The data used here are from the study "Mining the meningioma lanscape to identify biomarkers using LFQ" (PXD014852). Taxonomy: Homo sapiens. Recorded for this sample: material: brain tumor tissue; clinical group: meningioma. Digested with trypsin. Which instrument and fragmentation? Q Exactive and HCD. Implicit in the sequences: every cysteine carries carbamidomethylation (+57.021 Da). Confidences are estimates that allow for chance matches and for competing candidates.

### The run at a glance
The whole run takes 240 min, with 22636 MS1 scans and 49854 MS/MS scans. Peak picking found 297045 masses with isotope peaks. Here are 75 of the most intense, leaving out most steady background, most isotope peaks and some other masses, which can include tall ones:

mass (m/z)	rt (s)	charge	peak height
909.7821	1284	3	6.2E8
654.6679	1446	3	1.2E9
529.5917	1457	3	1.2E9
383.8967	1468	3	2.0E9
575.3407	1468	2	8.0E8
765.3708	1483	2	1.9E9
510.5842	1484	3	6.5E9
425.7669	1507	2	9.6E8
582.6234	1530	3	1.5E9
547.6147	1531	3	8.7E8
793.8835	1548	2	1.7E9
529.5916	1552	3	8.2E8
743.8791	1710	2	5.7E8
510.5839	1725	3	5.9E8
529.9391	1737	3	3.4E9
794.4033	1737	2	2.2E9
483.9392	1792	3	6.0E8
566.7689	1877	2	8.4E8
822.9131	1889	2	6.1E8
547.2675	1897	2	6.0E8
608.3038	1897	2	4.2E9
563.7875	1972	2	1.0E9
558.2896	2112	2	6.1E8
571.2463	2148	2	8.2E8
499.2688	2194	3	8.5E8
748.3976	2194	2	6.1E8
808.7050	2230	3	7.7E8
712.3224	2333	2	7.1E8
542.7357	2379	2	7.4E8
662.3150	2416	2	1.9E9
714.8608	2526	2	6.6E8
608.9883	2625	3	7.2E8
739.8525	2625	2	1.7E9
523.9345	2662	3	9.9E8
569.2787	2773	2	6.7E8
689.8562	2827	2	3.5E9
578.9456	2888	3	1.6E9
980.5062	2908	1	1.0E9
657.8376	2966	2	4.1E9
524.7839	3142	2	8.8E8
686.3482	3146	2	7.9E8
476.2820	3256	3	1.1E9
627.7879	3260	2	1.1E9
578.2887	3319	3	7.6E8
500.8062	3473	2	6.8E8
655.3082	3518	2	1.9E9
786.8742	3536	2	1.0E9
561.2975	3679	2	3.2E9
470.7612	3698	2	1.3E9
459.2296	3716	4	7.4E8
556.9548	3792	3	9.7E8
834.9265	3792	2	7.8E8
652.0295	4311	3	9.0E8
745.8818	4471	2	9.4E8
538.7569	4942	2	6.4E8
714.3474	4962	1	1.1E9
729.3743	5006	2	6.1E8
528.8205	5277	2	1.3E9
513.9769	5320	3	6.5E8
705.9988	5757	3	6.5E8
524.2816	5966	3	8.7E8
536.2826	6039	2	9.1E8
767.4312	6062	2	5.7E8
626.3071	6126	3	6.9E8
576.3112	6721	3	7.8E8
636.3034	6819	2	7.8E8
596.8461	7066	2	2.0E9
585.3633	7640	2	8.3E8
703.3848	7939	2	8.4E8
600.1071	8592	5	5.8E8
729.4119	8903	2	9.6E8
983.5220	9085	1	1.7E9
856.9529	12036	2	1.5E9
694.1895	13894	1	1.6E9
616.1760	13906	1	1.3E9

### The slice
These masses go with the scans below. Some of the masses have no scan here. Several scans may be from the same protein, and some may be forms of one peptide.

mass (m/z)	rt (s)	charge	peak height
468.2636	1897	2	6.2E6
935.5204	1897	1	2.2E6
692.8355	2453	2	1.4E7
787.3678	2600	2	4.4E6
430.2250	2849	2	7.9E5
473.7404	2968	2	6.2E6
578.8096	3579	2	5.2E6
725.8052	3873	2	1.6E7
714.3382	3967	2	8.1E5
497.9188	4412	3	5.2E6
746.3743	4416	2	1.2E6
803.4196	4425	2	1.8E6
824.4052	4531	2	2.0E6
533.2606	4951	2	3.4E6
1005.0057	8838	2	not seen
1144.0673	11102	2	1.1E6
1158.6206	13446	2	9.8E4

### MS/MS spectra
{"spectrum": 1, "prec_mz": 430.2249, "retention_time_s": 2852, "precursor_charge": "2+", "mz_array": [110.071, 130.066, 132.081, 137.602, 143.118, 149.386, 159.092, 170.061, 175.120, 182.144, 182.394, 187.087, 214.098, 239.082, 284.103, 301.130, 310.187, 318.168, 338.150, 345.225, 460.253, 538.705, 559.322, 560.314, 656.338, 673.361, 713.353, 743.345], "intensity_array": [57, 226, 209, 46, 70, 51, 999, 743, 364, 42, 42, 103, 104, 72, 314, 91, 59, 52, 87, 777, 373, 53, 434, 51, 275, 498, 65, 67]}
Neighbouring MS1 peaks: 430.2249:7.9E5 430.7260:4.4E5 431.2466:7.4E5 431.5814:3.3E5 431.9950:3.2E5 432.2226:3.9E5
Fragment assignments: 175.12 y1 | 345.23 y3 | 460.25 y4 | 559.32 y5 | 673.36 y6 | 301.13 b2 | 656.34 y6-NH3 | 284.10 b2-NH3 | 159.09 immonium W
Top hit: WNVDGLR
Estimated confidence: 99%
Could also be: none in contention
From: DNA repair nuclease/redox regulator APEX1 (APEX1, P27695)

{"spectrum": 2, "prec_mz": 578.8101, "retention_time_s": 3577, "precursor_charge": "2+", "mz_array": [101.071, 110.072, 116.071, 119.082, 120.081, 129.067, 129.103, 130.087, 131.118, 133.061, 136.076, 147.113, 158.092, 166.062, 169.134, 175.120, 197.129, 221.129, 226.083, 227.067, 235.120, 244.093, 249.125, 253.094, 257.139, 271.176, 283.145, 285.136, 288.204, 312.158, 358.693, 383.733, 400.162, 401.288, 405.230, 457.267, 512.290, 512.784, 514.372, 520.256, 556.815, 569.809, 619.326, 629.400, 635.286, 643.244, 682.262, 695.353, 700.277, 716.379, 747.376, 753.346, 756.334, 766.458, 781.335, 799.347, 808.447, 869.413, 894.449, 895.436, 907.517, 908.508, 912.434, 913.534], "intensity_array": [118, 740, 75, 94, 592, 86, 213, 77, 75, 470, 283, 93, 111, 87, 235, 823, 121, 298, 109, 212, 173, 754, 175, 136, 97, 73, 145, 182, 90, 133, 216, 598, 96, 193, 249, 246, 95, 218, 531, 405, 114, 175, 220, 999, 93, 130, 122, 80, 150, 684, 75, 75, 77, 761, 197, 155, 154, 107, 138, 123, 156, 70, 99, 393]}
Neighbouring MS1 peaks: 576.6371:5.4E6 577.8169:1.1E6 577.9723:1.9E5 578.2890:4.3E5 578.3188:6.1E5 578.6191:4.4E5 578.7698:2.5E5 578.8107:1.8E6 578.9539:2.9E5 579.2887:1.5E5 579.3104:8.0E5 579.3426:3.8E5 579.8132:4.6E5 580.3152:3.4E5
Fragment assignments: 175.12 y1 | 288.20 y2 | 401.29 y3 | 514.37 y4 | 629.40 y5 | 766.46 y6 | 383.73 y6²⁺ | 913.53 y7 | 457.27 y7²⁺ | 244.09 b2 | 643.24 b5 | 756.33 b6 | 869.41 b7 | 158.09 y1-NH3 | 271.18 y2-NH3 | 512.29 y8-H2O²⁺ | 512.78 y8-NH3²⁺ | 226.08 b2-H2O | 227.07 b2-NH3 | 569.81 precursor-H2O²⁺ | 253.09 int. HD | 257.14 int. FH-CO | 285.14 int. FH | 400.16 int. FHD | 101.07 immonium Q | 110.07 immonium H | 120.08 immonium F
Top hit: DQFHDILIR
Estimated confidence: 99%
Could also be: none in contention
From: Programmed cell death protein 6 (PDCD6, O75340)

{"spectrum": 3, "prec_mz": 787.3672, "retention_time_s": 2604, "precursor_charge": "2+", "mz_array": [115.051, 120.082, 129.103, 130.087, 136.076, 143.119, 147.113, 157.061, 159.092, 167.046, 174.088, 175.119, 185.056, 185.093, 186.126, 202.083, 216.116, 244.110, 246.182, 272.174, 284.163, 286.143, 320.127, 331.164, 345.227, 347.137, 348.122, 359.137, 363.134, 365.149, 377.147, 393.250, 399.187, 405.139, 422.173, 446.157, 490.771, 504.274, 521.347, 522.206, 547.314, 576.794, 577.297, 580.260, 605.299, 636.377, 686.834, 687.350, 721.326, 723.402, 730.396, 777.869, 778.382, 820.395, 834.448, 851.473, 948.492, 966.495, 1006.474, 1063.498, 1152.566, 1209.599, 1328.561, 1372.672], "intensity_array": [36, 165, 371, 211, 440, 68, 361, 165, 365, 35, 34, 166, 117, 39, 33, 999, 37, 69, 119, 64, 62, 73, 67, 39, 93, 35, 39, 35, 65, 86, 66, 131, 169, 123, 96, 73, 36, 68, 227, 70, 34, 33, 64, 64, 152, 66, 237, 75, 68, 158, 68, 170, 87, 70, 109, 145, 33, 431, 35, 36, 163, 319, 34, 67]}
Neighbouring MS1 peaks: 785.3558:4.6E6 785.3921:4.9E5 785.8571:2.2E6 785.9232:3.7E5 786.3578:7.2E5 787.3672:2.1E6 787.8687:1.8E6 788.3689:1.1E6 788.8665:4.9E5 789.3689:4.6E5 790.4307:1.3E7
Fragment assignments: 147.11 y1 | 246.18 y2 | 393.25 y3 | 521.35 y4 | 636.38 y5 | 723.40 y6 | 851.47 y7 | 966.50 y8 | 1152.57 y9 | 576.79 y9²⁺ | 1209.60 y10 | 605.30 y10²⁺ | 1372.67 y11 | 686.83 y11²⁺ | 202.08 b2 | 365.15 b3 | 422.17 b4 | 1328.56 b11 | 129.10 y1-H2O | 130.09 y1-NH3 | 834.45 y7-NH3 | 948.49 y8-H2O | 185.06 b2-NH3 | 347.14 b3-H2O | 348.12 b3-NH3 | 405.14 b4-NH3 | 174.09 a2 | 778.38 precursor-H2O²⁺ | 216.12 int. GW-CO | 244.11 int. GW | 331.16 int. SDK | 359.14 int. GWD | 446.16 int. DQSD | 120.08 immonium F | 136.08 immonium Y | 159.09 immonium W
Top hit: SNYGWDQSDKFVK
Estimated confidence: 99%
Could also be: none in contention
From: Calcyclin-binding protein (CACYBP, Q9HB71)

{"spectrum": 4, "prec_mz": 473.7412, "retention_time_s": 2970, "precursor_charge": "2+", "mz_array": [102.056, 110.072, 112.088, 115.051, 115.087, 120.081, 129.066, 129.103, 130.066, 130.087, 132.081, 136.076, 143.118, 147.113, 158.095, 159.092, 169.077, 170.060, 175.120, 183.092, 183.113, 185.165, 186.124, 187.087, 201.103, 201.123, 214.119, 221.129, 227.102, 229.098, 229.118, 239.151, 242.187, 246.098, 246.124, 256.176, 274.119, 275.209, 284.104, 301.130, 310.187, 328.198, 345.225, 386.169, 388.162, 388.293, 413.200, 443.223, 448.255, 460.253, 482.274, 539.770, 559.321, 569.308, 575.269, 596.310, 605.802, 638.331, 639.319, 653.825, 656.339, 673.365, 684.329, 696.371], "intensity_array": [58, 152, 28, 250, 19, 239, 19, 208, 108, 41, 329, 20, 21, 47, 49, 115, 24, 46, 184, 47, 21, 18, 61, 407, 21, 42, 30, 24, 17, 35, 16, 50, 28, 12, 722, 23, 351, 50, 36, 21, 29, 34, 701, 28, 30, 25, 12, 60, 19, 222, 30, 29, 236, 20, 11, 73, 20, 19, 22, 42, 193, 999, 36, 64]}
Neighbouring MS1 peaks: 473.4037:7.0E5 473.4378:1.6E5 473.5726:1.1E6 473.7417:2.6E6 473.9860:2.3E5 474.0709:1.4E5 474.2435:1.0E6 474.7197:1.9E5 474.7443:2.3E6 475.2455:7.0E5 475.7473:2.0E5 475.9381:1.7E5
Against scan 1, the neutral mass is about 87.03 Da heavier. Shared peaks include scan 1's y1, y3, y4, y5 and y6. Moved by the same mass: that scan's b2 to 388.16 (b3 here).
Fragment assignments: 175.12 y1 | 345.23 y3 | 460.25 y4 | 559.32 y5 | 673.37 y6 | 274.12 b2 | 388.16 b3 | 158.10 y1-NH3 | 328.20 y3-NH3 | 443.22 y4-NH3 | 656.34 y6-NH3 | 246.12 a2 | 186.12 int. NV-CO | 214.12 int. NV | 301.13 int. WN | 386.17 int. NVDG | 112.09 immonium R-NH3 | 159.09 immonium W
Top hit: SWNVDGLR
Estimated confidence: 99%
Could also be: none in contention
From: DNA repair nuclease/redox regulator APEX1 (APEX1, P27695)

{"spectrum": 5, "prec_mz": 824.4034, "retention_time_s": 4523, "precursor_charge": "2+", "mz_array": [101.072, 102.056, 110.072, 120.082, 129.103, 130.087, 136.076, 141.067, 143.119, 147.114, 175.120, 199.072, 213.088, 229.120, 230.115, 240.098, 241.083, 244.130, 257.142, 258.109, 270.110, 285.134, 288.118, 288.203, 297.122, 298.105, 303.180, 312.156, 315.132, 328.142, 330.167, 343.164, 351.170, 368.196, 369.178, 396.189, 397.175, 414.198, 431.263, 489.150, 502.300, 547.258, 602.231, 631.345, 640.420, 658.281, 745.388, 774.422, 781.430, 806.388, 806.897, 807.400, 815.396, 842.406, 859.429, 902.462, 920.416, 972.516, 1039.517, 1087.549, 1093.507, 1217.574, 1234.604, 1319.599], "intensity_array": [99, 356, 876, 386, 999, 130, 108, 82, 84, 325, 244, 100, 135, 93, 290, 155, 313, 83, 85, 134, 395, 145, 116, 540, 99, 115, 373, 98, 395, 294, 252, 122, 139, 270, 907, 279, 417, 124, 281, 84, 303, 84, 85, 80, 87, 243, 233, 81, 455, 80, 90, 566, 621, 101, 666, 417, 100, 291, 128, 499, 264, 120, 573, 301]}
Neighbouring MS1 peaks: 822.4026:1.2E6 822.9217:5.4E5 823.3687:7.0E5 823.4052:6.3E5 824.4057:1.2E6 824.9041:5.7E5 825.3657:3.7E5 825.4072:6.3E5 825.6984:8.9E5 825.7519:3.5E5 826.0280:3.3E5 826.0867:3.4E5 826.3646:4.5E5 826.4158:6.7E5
Fragment assignments: 147.11 y1 | 431.26 y4 | 502.30 y5 | 631.35 y6 | 745.39 y7 | 859.43 y8 | 972.52 y9 | 1087.55 y10 | 1234.60 y11 | 258.11 b2 | 315.13 b3 | 414.20 b4 | 129.10 y1-H2O | 130.09 y1-NH3 | 842.41 y8-NH3 | 1217.57 y11-NH3 | 240.10 b2-H2O | 241.08 b2-NH3 | 297.12 b3-H2O | 298.11 b3-NH3 | 396.19 b4-H2O | 397.18 b4-NH3 | 658.28 b6-H2O | 101.07 a1 | 230.12 a2 | 815.40 precursor-H2O²⁺ | 229.12 int. DI | 343.16 int. DIN | 102.06 immonium E | 120.08 immonium F
Top hit: QEGVFDINNEANGIK
Estimated confidence: 99%
Could also be: none in contention
From: Ras-related protein Rab-2A (RAB2A, P61019)

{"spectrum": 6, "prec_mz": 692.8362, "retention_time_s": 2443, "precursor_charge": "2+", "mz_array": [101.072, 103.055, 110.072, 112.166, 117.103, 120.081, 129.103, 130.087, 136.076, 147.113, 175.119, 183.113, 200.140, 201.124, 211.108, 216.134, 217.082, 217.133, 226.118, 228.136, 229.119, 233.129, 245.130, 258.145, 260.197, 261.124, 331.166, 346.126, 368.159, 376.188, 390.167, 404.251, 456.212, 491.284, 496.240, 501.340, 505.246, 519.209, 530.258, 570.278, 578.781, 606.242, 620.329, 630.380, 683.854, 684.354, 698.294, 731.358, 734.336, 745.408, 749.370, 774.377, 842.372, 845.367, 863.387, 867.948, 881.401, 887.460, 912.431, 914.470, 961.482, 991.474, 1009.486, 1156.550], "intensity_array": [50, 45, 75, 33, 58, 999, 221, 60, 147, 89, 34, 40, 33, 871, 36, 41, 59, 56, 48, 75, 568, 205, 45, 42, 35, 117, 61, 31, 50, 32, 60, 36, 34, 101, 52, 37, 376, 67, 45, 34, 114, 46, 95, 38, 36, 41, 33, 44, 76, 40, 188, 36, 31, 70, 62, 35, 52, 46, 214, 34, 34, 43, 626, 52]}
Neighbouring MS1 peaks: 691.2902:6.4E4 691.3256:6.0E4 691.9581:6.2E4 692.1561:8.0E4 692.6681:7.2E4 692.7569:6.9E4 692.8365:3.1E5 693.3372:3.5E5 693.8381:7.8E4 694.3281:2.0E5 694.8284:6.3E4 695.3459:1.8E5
Fragment assignments: 147.11 y1 | 404.25 y3 | 491.28 y4 | 620.33 y5 | 749.37 y6 | 912.43 y7 | 1009.49 y8 | 505.25 y8²⁺ | 1156.55 y9 | 578.78 y9²⁺ | 229.12 b2 | 376.19 b3 | 129.10 y1-H2O | 130.09 y1-NH3 | 258.15 y2-H2O | 731.36 y6-H2O | 991.47 y8-H2O | 496.24 y8-H2O²⁺ | 211.11 b2-H2O | 201.12 a2 | 216.13 int. SK | 217.08 int. ES | 217.13 int. FP-CO | 233.13 int. PY-CO | 245.13 int. FP | 261.12 int. PY | 346.13 int. EES | 390.17 int. PYE | 519.21 int. PYEE | 606.24 int. PYEES | 734.34 int. PYEESK | 120.08 immonium F | 136.08 immonium Y
Top hit: DLFPYEESKEK
Estimated confidence: 99%
Could also be: none in contention
From: Hepatoma-derived growth factor (HDGF, P51858)

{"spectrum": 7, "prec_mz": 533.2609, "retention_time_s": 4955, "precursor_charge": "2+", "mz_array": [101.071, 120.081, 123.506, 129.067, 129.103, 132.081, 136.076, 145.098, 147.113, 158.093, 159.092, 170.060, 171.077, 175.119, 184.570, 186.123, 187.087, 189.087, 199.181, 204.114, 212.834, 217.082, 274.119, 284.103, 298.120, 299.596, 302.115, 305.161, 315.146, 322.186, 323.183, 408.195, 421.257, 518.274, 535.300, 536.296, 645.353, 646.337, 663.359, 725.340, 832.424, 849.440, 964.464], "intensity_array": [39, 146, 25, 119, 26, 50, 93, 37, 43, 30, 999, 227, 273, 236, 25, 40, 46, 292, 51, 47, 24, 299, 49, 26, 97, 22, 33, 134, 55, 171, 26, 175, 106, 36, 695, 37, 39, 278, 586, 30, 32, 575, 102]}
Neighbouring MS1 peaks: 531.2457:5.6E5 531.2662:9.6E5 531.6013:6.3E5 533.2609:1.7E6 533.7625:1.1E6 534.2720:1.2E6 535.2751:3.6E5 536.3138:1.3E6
Fragment assignments: 175.12 y1 | 322.19 y2 | 421.26 y3 | 535.30 y4 | 663.36 y5 | 849.44 y6 | 964.46 y7 | 217.08 b2 | 158.09 y1-NH3 | 305.16 y2-NH3 | 518.27 y4-NH3 | 646.34 y5-NH3 | 189.09 a2 | 274.12 int. DW-CO | 302.12 int. DW | 315.15 int. WQ | 101.07 immonium Q | 120.08 immonium F | 159.09 immonium W
Top hit: TDWQNVFR
Estimated confidence: 99%
Could also be: none in contention
From: Programmed cell death protein 6 (PDCD6, O75340)

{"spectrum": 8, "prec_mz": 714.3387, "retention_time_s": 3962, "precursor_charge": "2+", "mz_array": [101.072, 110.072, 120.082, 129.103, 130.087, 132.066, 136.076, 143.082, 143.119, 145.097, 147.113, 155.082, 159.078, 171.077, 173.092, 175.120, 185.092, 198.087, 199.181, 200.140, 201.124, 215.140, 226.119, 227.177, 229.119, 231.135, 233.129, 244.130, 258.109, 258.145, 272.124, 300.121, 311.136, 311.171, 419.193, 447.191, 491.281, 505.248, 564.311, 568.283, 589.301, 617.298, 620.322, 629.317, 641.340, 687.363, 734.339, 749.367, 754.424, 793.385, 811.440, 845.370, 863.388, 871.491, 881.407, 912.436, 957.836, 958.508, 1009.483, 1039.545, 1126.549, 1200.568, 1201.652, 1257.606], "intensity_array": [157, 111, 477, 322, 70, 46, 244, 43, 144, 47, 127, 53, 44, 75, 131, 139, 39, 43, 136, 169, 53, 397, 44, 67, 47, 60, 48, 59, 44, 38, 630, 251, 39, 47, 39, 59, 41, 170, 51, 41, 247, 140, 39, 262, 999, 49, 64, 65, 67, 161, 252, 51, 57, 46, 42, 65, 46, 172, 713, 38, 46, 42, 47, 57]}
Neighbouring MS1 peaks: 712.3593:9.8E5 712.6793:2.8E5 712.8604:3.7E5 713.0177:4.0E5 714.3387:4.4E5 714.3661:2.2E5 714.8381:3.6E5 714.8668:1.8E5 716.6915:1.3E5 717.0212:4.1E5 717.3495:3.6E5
Relative to scan 6, the neutral mass is about 43.01 Da heavier. Shared peaks include that scan's y1, y4, y5, y6, y7, y8 and y8²⁺. Shifted by that mass: that scan's b2 to 272.12, b3 to 419.19.
Fragment assignments: 147.11 y1 | 491.28 y4 | 620.32 y5 | 749.37 y6 | 912.44 y7 | 1009.48 y8 | 505.25 y8²⁺ | 272.12 b2 | 419.19 b3 | 129.10 y1-H2O | 130.09 y1-NH3 | 258.15 y2-H2O | 244.13 a2 | 734.34 int. PYEESK | 120.08 immonium F | 136.08 immonium Y
Top hit: [Carbamyl]-DLFPYEESKEK
Estimated confidence: 50%
Could also be: none in contention
From: Hepatoma-derived growth factor (HDGF, P51858), if the peptide is right

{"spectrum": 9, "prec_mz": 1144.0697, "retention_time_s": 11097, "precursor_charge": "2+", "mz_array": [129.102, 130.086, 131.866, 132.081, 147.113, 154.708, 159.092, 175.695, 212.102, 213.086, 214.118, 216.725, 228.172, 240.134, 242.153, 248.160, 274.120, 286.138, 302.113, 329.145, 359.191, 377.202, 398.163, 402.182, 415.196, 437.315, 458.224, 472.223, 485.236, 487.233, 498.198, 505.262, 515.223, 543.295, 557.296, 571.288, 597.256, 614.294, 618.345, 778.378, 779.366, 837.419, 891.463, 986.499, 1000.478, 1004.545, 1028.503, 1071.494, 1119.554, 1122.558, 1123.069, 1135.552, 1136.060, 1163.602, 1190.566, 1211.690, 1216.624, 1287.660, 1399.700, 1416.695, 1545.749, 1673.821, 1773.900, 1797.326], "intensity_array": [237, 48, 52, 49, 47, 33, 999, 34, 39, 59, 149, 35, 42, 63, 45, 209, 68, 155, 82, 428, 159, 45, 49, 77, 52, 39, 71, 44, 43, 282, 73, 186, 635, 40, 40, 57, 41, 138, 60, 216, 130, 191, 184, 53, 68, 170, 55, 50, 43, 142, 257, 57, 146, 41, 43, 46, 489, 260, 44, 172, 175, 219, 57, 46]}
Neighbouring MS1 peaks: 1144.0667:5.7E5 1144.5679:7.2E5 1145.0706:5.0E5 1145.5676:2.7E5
Fragment assignments: 147.11 y1 | 248.16 y2 | 377.20 y3 | 505.26 y4 | 618.35 y5 | 778.38 y6 | 891.46 y7 | 1004.55 y8 | 1119.55 y9 | 1216.62 y10 | 1287.66 y11 | 1416.70 y12 | 1545.75 y13 | 1673.82 y14 | 837.42 y14²⁺ | 214.12 b2 | 329.15 b3 | 515.22 b4 | 614.29 b5 | 1000.48 b8 | 1071.49 b9 | 129.10 y1-H2O | 130.09 y1-NH3 | 359.19 y3-H2O | 1399.70 y12-NH3 | 1028.50 y17-H2O²⁺ | 487.23 a4 | 1135.55 precursor-NH3²⁺ | 213.09 int. PD | 228.17 int. VK | 274.12 int. LC | 302.11 int. DW | 402.18 int. CLQ | 415.20 int. LDW | 458.22 int. KEEA | 543.30 int. WVKE | 159.09 immonium W | 1136.06 precursor-NH3²⁺ iso1
Top hit: [Carbamyl]-GLDWVKEEAPDILCLQETK
Estimated confidence: 90%
Could also be: none in contention
From: DNA repair nuclease/redox regulator APEX1 (APEX1, P27695)

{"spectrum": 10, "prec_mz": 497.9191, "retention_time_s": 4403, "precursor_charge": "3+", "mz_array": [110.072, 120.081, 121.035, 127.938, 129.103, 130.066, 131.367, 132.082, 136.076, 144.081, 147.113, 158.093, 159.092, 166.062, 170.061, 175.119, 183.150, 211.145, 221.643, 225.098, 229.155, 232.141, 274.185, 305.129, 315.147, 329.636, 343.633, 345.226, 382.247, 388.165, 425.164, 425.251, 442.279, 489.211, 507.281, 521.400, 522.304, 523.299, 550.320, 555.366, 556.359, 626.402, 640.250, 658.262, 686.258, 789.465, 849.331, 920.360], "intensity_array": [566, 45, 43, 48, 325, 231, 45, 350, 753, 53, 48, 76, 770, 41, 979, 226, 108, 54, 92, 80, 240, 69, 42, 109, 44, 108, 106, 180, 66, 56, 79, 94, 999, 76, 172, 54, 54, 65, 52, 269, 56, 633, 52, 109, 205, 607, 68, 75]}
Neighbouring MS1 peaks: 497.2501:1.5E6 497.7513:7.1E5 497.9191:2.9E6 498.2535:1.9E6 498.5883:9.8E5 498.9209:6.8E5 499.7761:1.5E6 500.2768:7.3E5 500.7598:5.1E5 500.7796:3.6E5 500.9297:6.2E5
Fragment assignments: 175.12 y1 | 232.14 y2 | 345.23 y3 | 442.28 y4 | 221.64 y4²⁺ | 555.37 y5 | 626.40 y6 | 789.47 y7 | 507.28 y9²⁺ | 158.09 y1-NH3 | 425.25 y4-NH3 | 183.15 int. LP-CO | 211.15 int. LP | 225.10 int. SH | 388.17 int. SHY | 110.07 immonium H | 136.08 immonium Y | 159.09 immonium W
Top hit: WYESHYALPLGR
Estimated confidence: 99%
Could also be: none in contention
From: Small ribosomal subunit protein eS8 (RPS8, P62241)

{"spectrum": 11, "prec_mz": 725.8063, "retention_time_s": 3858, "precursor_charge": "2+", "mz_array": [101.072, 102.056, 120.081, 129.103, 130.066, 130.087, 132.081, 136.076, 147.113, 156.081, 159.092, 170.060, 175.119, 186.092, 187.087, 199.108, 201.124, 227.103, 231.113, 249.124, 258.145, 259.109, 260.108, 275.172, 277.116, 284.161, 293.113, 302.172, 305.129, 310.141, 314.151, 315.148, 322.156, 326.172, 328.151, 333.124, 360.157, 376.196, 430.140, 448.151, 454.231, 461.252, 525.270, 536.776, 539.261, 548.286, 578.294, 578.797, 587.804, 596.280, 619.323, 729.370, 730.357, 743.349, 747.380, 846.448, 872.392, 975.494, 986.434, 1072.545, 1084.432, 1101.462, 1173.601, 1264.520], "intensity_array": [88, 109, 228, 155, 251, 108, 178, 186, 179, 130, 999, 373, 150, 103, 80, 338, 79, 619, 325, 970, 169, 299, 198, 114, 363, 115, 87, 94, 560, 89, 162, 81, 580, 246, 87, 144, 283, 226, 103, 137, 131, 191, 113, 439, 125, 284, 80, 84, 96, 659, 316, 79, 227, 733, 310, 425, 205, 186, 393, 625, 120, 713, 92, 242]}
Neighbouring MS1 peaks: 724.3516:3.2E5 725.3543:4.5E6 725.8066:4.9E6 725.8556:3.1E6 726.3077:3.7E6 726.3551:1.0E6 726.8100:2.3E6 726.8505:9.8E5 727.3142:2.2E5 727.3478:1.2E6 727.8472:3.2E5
Fragment assignments: 175.12 y1 | 376.20 y3 | 539.26 y4 | 596.28 y5 | 743.35 y6 | 872.39 y7 | 986.43 y8 | 1101.46 y9 | 1264.52 y10 | 1084.43 y9-NH3 | 322.16 a2 | 102.06 immonium E | 120.08 immonium F | 136.08 immonium Y | 159.09 immonium W
Top hit: WYDNEFGYSNR
Estimated confidence: 99%
Could also be: none in contention
From: Glyceraldehyde-3-phosphate dehydrogenase (GAPDH, P04406)

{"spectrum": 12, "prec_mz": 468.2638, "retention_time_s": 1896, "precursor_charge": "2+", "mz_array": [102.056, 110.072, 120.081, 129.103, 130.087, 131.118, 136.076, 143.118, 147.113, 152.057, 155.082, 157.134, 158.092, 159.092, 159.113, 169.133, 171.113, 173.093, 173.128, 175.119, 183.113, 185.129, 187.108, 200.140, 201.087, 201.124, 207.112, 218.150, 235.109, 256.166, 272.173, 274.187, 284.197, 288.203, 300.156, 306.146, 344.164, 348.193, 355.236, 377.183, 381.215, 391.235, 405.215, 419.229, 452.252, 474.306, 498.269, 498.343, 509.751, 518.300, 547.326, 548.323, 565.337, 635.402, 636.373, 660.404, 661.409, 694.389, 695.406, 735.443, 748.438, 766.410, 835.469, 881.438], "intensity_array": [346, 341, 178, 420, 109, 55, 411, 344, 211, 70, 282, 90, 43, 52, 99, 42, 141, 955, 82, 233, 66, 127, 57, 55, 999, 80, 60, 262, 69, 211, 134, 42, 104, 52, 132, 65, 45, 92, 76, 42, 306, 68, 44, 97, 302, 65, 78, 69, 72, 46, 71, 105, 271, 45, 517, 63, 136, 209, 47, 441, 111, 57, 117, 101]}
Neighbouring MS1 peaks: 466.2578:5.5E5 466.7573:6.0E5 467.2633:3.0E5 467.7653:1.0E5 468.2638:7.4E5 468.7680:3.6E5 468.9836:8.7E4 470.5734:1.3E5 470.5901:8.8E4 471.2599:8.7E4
Fragment assignments: 147.11 y1 | 218.15 y2 | 381.22 y3 | 452.25 y4 | 565.34 y5 | 636.37 y6 | 735.44 y7 | 201.09 b2 | 300.16 b3 | 129.10 y1-H2O | 130.09 y1-NH3 | 200.14 y2-H2O | 201.12 y2-NH3 | 173.09 a2 | 143.12 int. VA-CO | 157.13 int. AL-CO | 171.11 int. VA | 185.13 int. AL | 207.11 int. AY-CO | 235.11 int. AY | 256.17 int. ALA | 284.20 int. VAL | 306.15 int. AYA | 348.19 int. LAY | 355.24 int. VALA | 419.23 int. ALAY | 102.06 immonium E | 136.08 immonium Y
Top hit: AEVALAYAK
Estimated confidence: 99%
Could also be: none in contention
From: Delta-aminolevulinic acid dehydratase (ALAD, P13716)

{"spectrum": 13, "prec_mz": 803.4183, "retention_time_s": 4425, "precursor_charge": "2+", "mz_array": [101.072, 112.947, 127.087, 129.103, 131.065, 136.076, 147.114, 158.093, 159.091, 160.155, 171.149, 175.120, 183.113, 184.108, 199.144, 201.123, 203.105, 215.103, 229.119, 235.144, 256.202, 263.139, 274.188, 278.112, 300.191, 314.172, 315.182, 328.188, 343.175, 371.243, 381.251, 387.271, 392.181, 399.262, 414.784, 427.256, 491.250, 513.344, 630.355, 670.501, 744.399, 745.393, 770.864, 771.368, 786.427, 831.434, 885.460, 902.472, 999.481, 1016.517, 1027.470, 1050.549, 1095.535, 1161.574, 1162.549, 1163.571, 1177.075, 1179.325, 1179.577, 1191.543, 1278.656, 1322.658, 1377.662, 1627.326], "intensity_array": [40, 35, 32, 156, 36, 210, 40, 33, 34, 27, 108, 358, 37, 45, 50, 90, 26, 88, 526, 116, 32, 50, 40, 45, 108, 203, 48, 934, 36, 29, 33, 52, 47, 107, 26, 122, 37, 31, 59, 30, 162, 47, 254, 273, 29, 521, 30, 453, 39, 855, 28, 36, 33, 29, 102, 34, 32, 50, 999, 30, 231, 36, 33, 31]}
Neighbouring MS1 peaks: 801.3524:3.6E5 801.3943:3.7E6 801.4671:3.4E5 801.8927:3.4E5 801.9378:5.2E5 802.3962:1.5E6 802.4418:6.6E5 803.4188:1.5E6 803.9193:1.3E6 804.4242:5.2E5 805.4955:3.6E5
Fragment assignments: 175.12 y1 | 274.19 y2 | 387.27 y3 | 630.36 y5 | 744.40 y6 | 831.43 y7 | 902.47 y8 | 1016.52 y9 | 1179.58 y10 | 1278.66 y11 | 229.12 b2 | 328.19 b3 | 427.26 b4 | 158.09 y1-NH3 | 999.48 y9-NH3 | 1161.57 y10-H2O | 1162.55 y10-NH3 | 201.12 a2 | 300.19 a3 | 399.26 a4 | 171.15 int. VV-CO | 199.14 int. VV | 215.10 int. DV | 235.14 int. VY-CO | 263.14 int. VY | 278.11 int. YN | 314.17 int. DVV | 136.08 immonium Y
Top hit: IDVVYNASNNELVR
Estimated confidence: 99%
Could also be: none in contention
From: Small ribosomal subunit protein eS8 (RPS8, P62241)

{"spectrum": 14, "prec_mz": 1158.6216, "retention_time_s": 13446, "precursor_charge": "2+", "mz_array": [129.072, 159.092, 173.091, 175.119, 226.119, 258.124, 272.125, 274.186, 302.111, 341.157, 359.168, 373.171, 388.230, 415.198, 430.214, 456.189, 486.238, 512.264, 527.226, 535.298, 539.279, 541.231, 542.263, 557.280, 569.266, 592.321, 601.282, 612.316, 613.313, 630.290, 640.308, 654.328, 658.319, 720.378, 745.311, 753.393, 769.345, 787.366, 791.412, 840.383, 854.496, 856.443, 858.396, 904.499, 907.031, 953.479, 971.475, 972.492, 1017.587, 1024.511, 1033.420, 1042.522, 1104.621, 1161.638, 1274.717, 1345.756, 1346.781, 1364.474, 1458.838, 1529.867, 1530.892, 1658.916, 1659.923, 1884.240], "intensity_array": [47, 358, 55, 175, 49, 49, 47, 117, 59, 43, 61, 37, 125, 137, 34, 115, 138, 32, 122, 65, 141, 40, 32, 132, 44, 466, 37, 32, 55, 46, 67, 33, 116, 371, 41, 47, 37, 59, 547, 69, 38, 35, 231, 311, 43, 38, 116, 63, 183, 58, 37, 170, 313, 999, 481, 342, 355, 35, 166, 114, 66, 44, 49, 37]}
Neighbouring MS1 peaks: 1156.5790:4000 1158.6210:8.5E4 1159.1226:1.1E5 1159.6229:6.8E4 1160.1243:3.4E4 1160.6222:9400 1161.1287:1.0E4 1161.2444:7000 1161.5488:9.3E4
Fragment assignments: 175.12 y1 | 274.19 y2 | 388.23 y3 | 535.30 y4 | 592.32 y5 | 720.38 y6 | 791.41 y7 | 904.50 y8 | 1017.59 y9 | 1104.62 y10 | 1161.64 y11 | 1274.72 y12 | 1345.76 y13 | 1458.84 y14 | 1529.87 y15 | 1658.92 y16 | 415.20 b3 | 486.24 b4 | 658.32 b6 | 787.37 b7 | 858.40 b8 | 971.48 b9 | 1042.52 b10 | 569.27 b5-H2O | 640.31 b6-H2O | 769.35 b7-H2O | 840.38 b8-H2O | 953.48 b9-H2O | 1024.51 b10-H2O | 173.09 int. AT | 258.12 int. WA | 272.13 int. AEA | 302.11 int. DW | 359.17 int. WAT | 373.17 int. ATAE | 159.09 immonium W | 1659.92 y16 iso1
Top hit: LDWATAEALALGSLLAQGFNVR
Estimated confidence: 99%
Could also be: none in contention
From: 2-oxoadipate dehydrogenase complex component E1 (DHTKD1, Q96HY7)

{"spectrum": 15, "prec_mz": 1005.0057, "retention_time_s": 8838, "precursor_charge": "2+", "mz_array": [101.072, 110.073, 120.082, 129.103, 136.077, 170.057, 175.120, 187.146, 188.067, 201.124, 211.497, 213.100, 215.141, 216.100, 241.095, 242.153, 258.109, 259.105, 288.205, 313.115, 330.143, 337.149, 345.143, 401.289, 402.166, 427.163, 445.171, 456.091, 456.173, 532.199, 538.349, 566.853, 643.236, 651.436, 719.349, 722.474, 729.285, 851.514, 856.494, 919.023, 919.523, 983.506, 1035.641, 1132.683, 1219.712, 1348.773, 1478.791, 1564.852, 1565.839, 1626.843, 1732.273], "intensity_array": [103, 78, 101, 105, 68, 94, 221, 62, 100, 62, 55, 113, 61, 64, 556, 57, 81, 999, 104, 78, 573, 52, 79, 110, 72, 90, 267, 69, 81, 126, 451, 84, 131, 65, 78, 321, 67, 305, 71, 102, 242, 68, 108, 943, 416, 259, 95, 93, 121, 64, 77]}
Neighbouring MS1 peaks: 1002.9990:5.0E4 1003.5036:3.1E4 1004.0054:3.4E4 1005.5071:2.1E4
Fragment assignments: 175.12 y1 | 288.21 y2 | 401.29 y3 | 538.35 y4 | 651.44 y5 | 722.47 y6 | 851.51 y7 | 1035.64 y9 | 1132.68 y10 | 566.85 y10²⁺ | 1219.71 y11 | 1348.77 y12 | 1564.85 y14 | 188.07 b2 | 259.11 b3 | 330.14 b4 | 445.17 b5 | 532.20 b6 | 170.06 b2-H2O | 241.10 b3-H2O | 427.16 b5-H2O | 643.24 b7-H2O | 258.11 int. AAD | 345.14 int. SAAD | 110.07 immonium H
Top hit: [Carbamyl]-GSAADSEESPAIEAIHLLR
Estimated confidence: 90%
Could also be: none in contention
From: Delta-aminolevulinic acid dehydratase (ALAD, P13716)

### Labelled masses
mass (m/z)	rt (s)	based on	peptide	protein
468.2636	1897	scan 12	AEVALAYAK	ALAD
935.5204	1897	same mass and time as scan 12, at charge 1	AEVALAYAK	ALAD
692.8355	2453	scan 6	DLFPYEESKEK	HDGF
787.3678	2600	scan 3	SNYGWDQSDKFVK	CACYBP
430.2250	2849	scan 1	WNVDGLR	APEX1
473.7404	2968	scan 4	SWNVDGLR	APEX1
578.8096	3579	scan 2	DQFHDILIR	PDCD6
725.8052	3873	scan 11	WYDNEFGYSNR	GAPDH
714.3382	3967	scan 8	[Carbamyl]-DLFPYEESKEK (uncertain)	HDGF, if the peptide is right
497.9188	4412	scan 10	WYESHYALPLGR	RPS8
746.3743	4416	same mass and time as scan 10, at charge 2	WYESHYALPLGR	RPS8
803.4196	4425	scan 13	IDVVYNASNNELVR	RPS8
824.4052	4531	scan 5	QEGVFDINNEANGIK	RAB2A
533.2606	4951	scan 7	TDWQNVFR	PDCD6
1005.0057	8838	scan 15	[Carbamyl]-GSAADSEESPAIEAIHLLR	ALAD
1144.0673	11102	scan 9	[Carbamyl]-GLDWVKEEAPDILCLQETK	APEX1
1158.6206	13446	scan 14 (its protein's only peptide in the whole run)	LDWATAEALALGSLLAQGFNVR	DHTKD1 (rests on one peptide)

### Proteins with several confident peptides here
- Scans 1, 4 and 9: 3 peptides of DNA repair nuclease/redox regulator APEX1 (APEX1, P27695). These scans cover residues 66-73 and 80-98 of its 318 residues.
- Scans 2 and 7: 2 peptides of Programmed cell death protein 6 (PDCD6, O75340). These scans cover residues 93-100 and 128-136 of its 191 residues.
- Scans 10 and 13: 2 peptides of Small ribosomal subunit protein eS8 (RPS8, P62241). These scans cover residues 79-92 and 112-123 of its 208 residues.
- Scans 12 and 15: 2 peptides of Delta-aminolevulinic acid dehydratase (ALAD, P13716). These scans cover residues 91-109 and 151-159 of its 330 residues.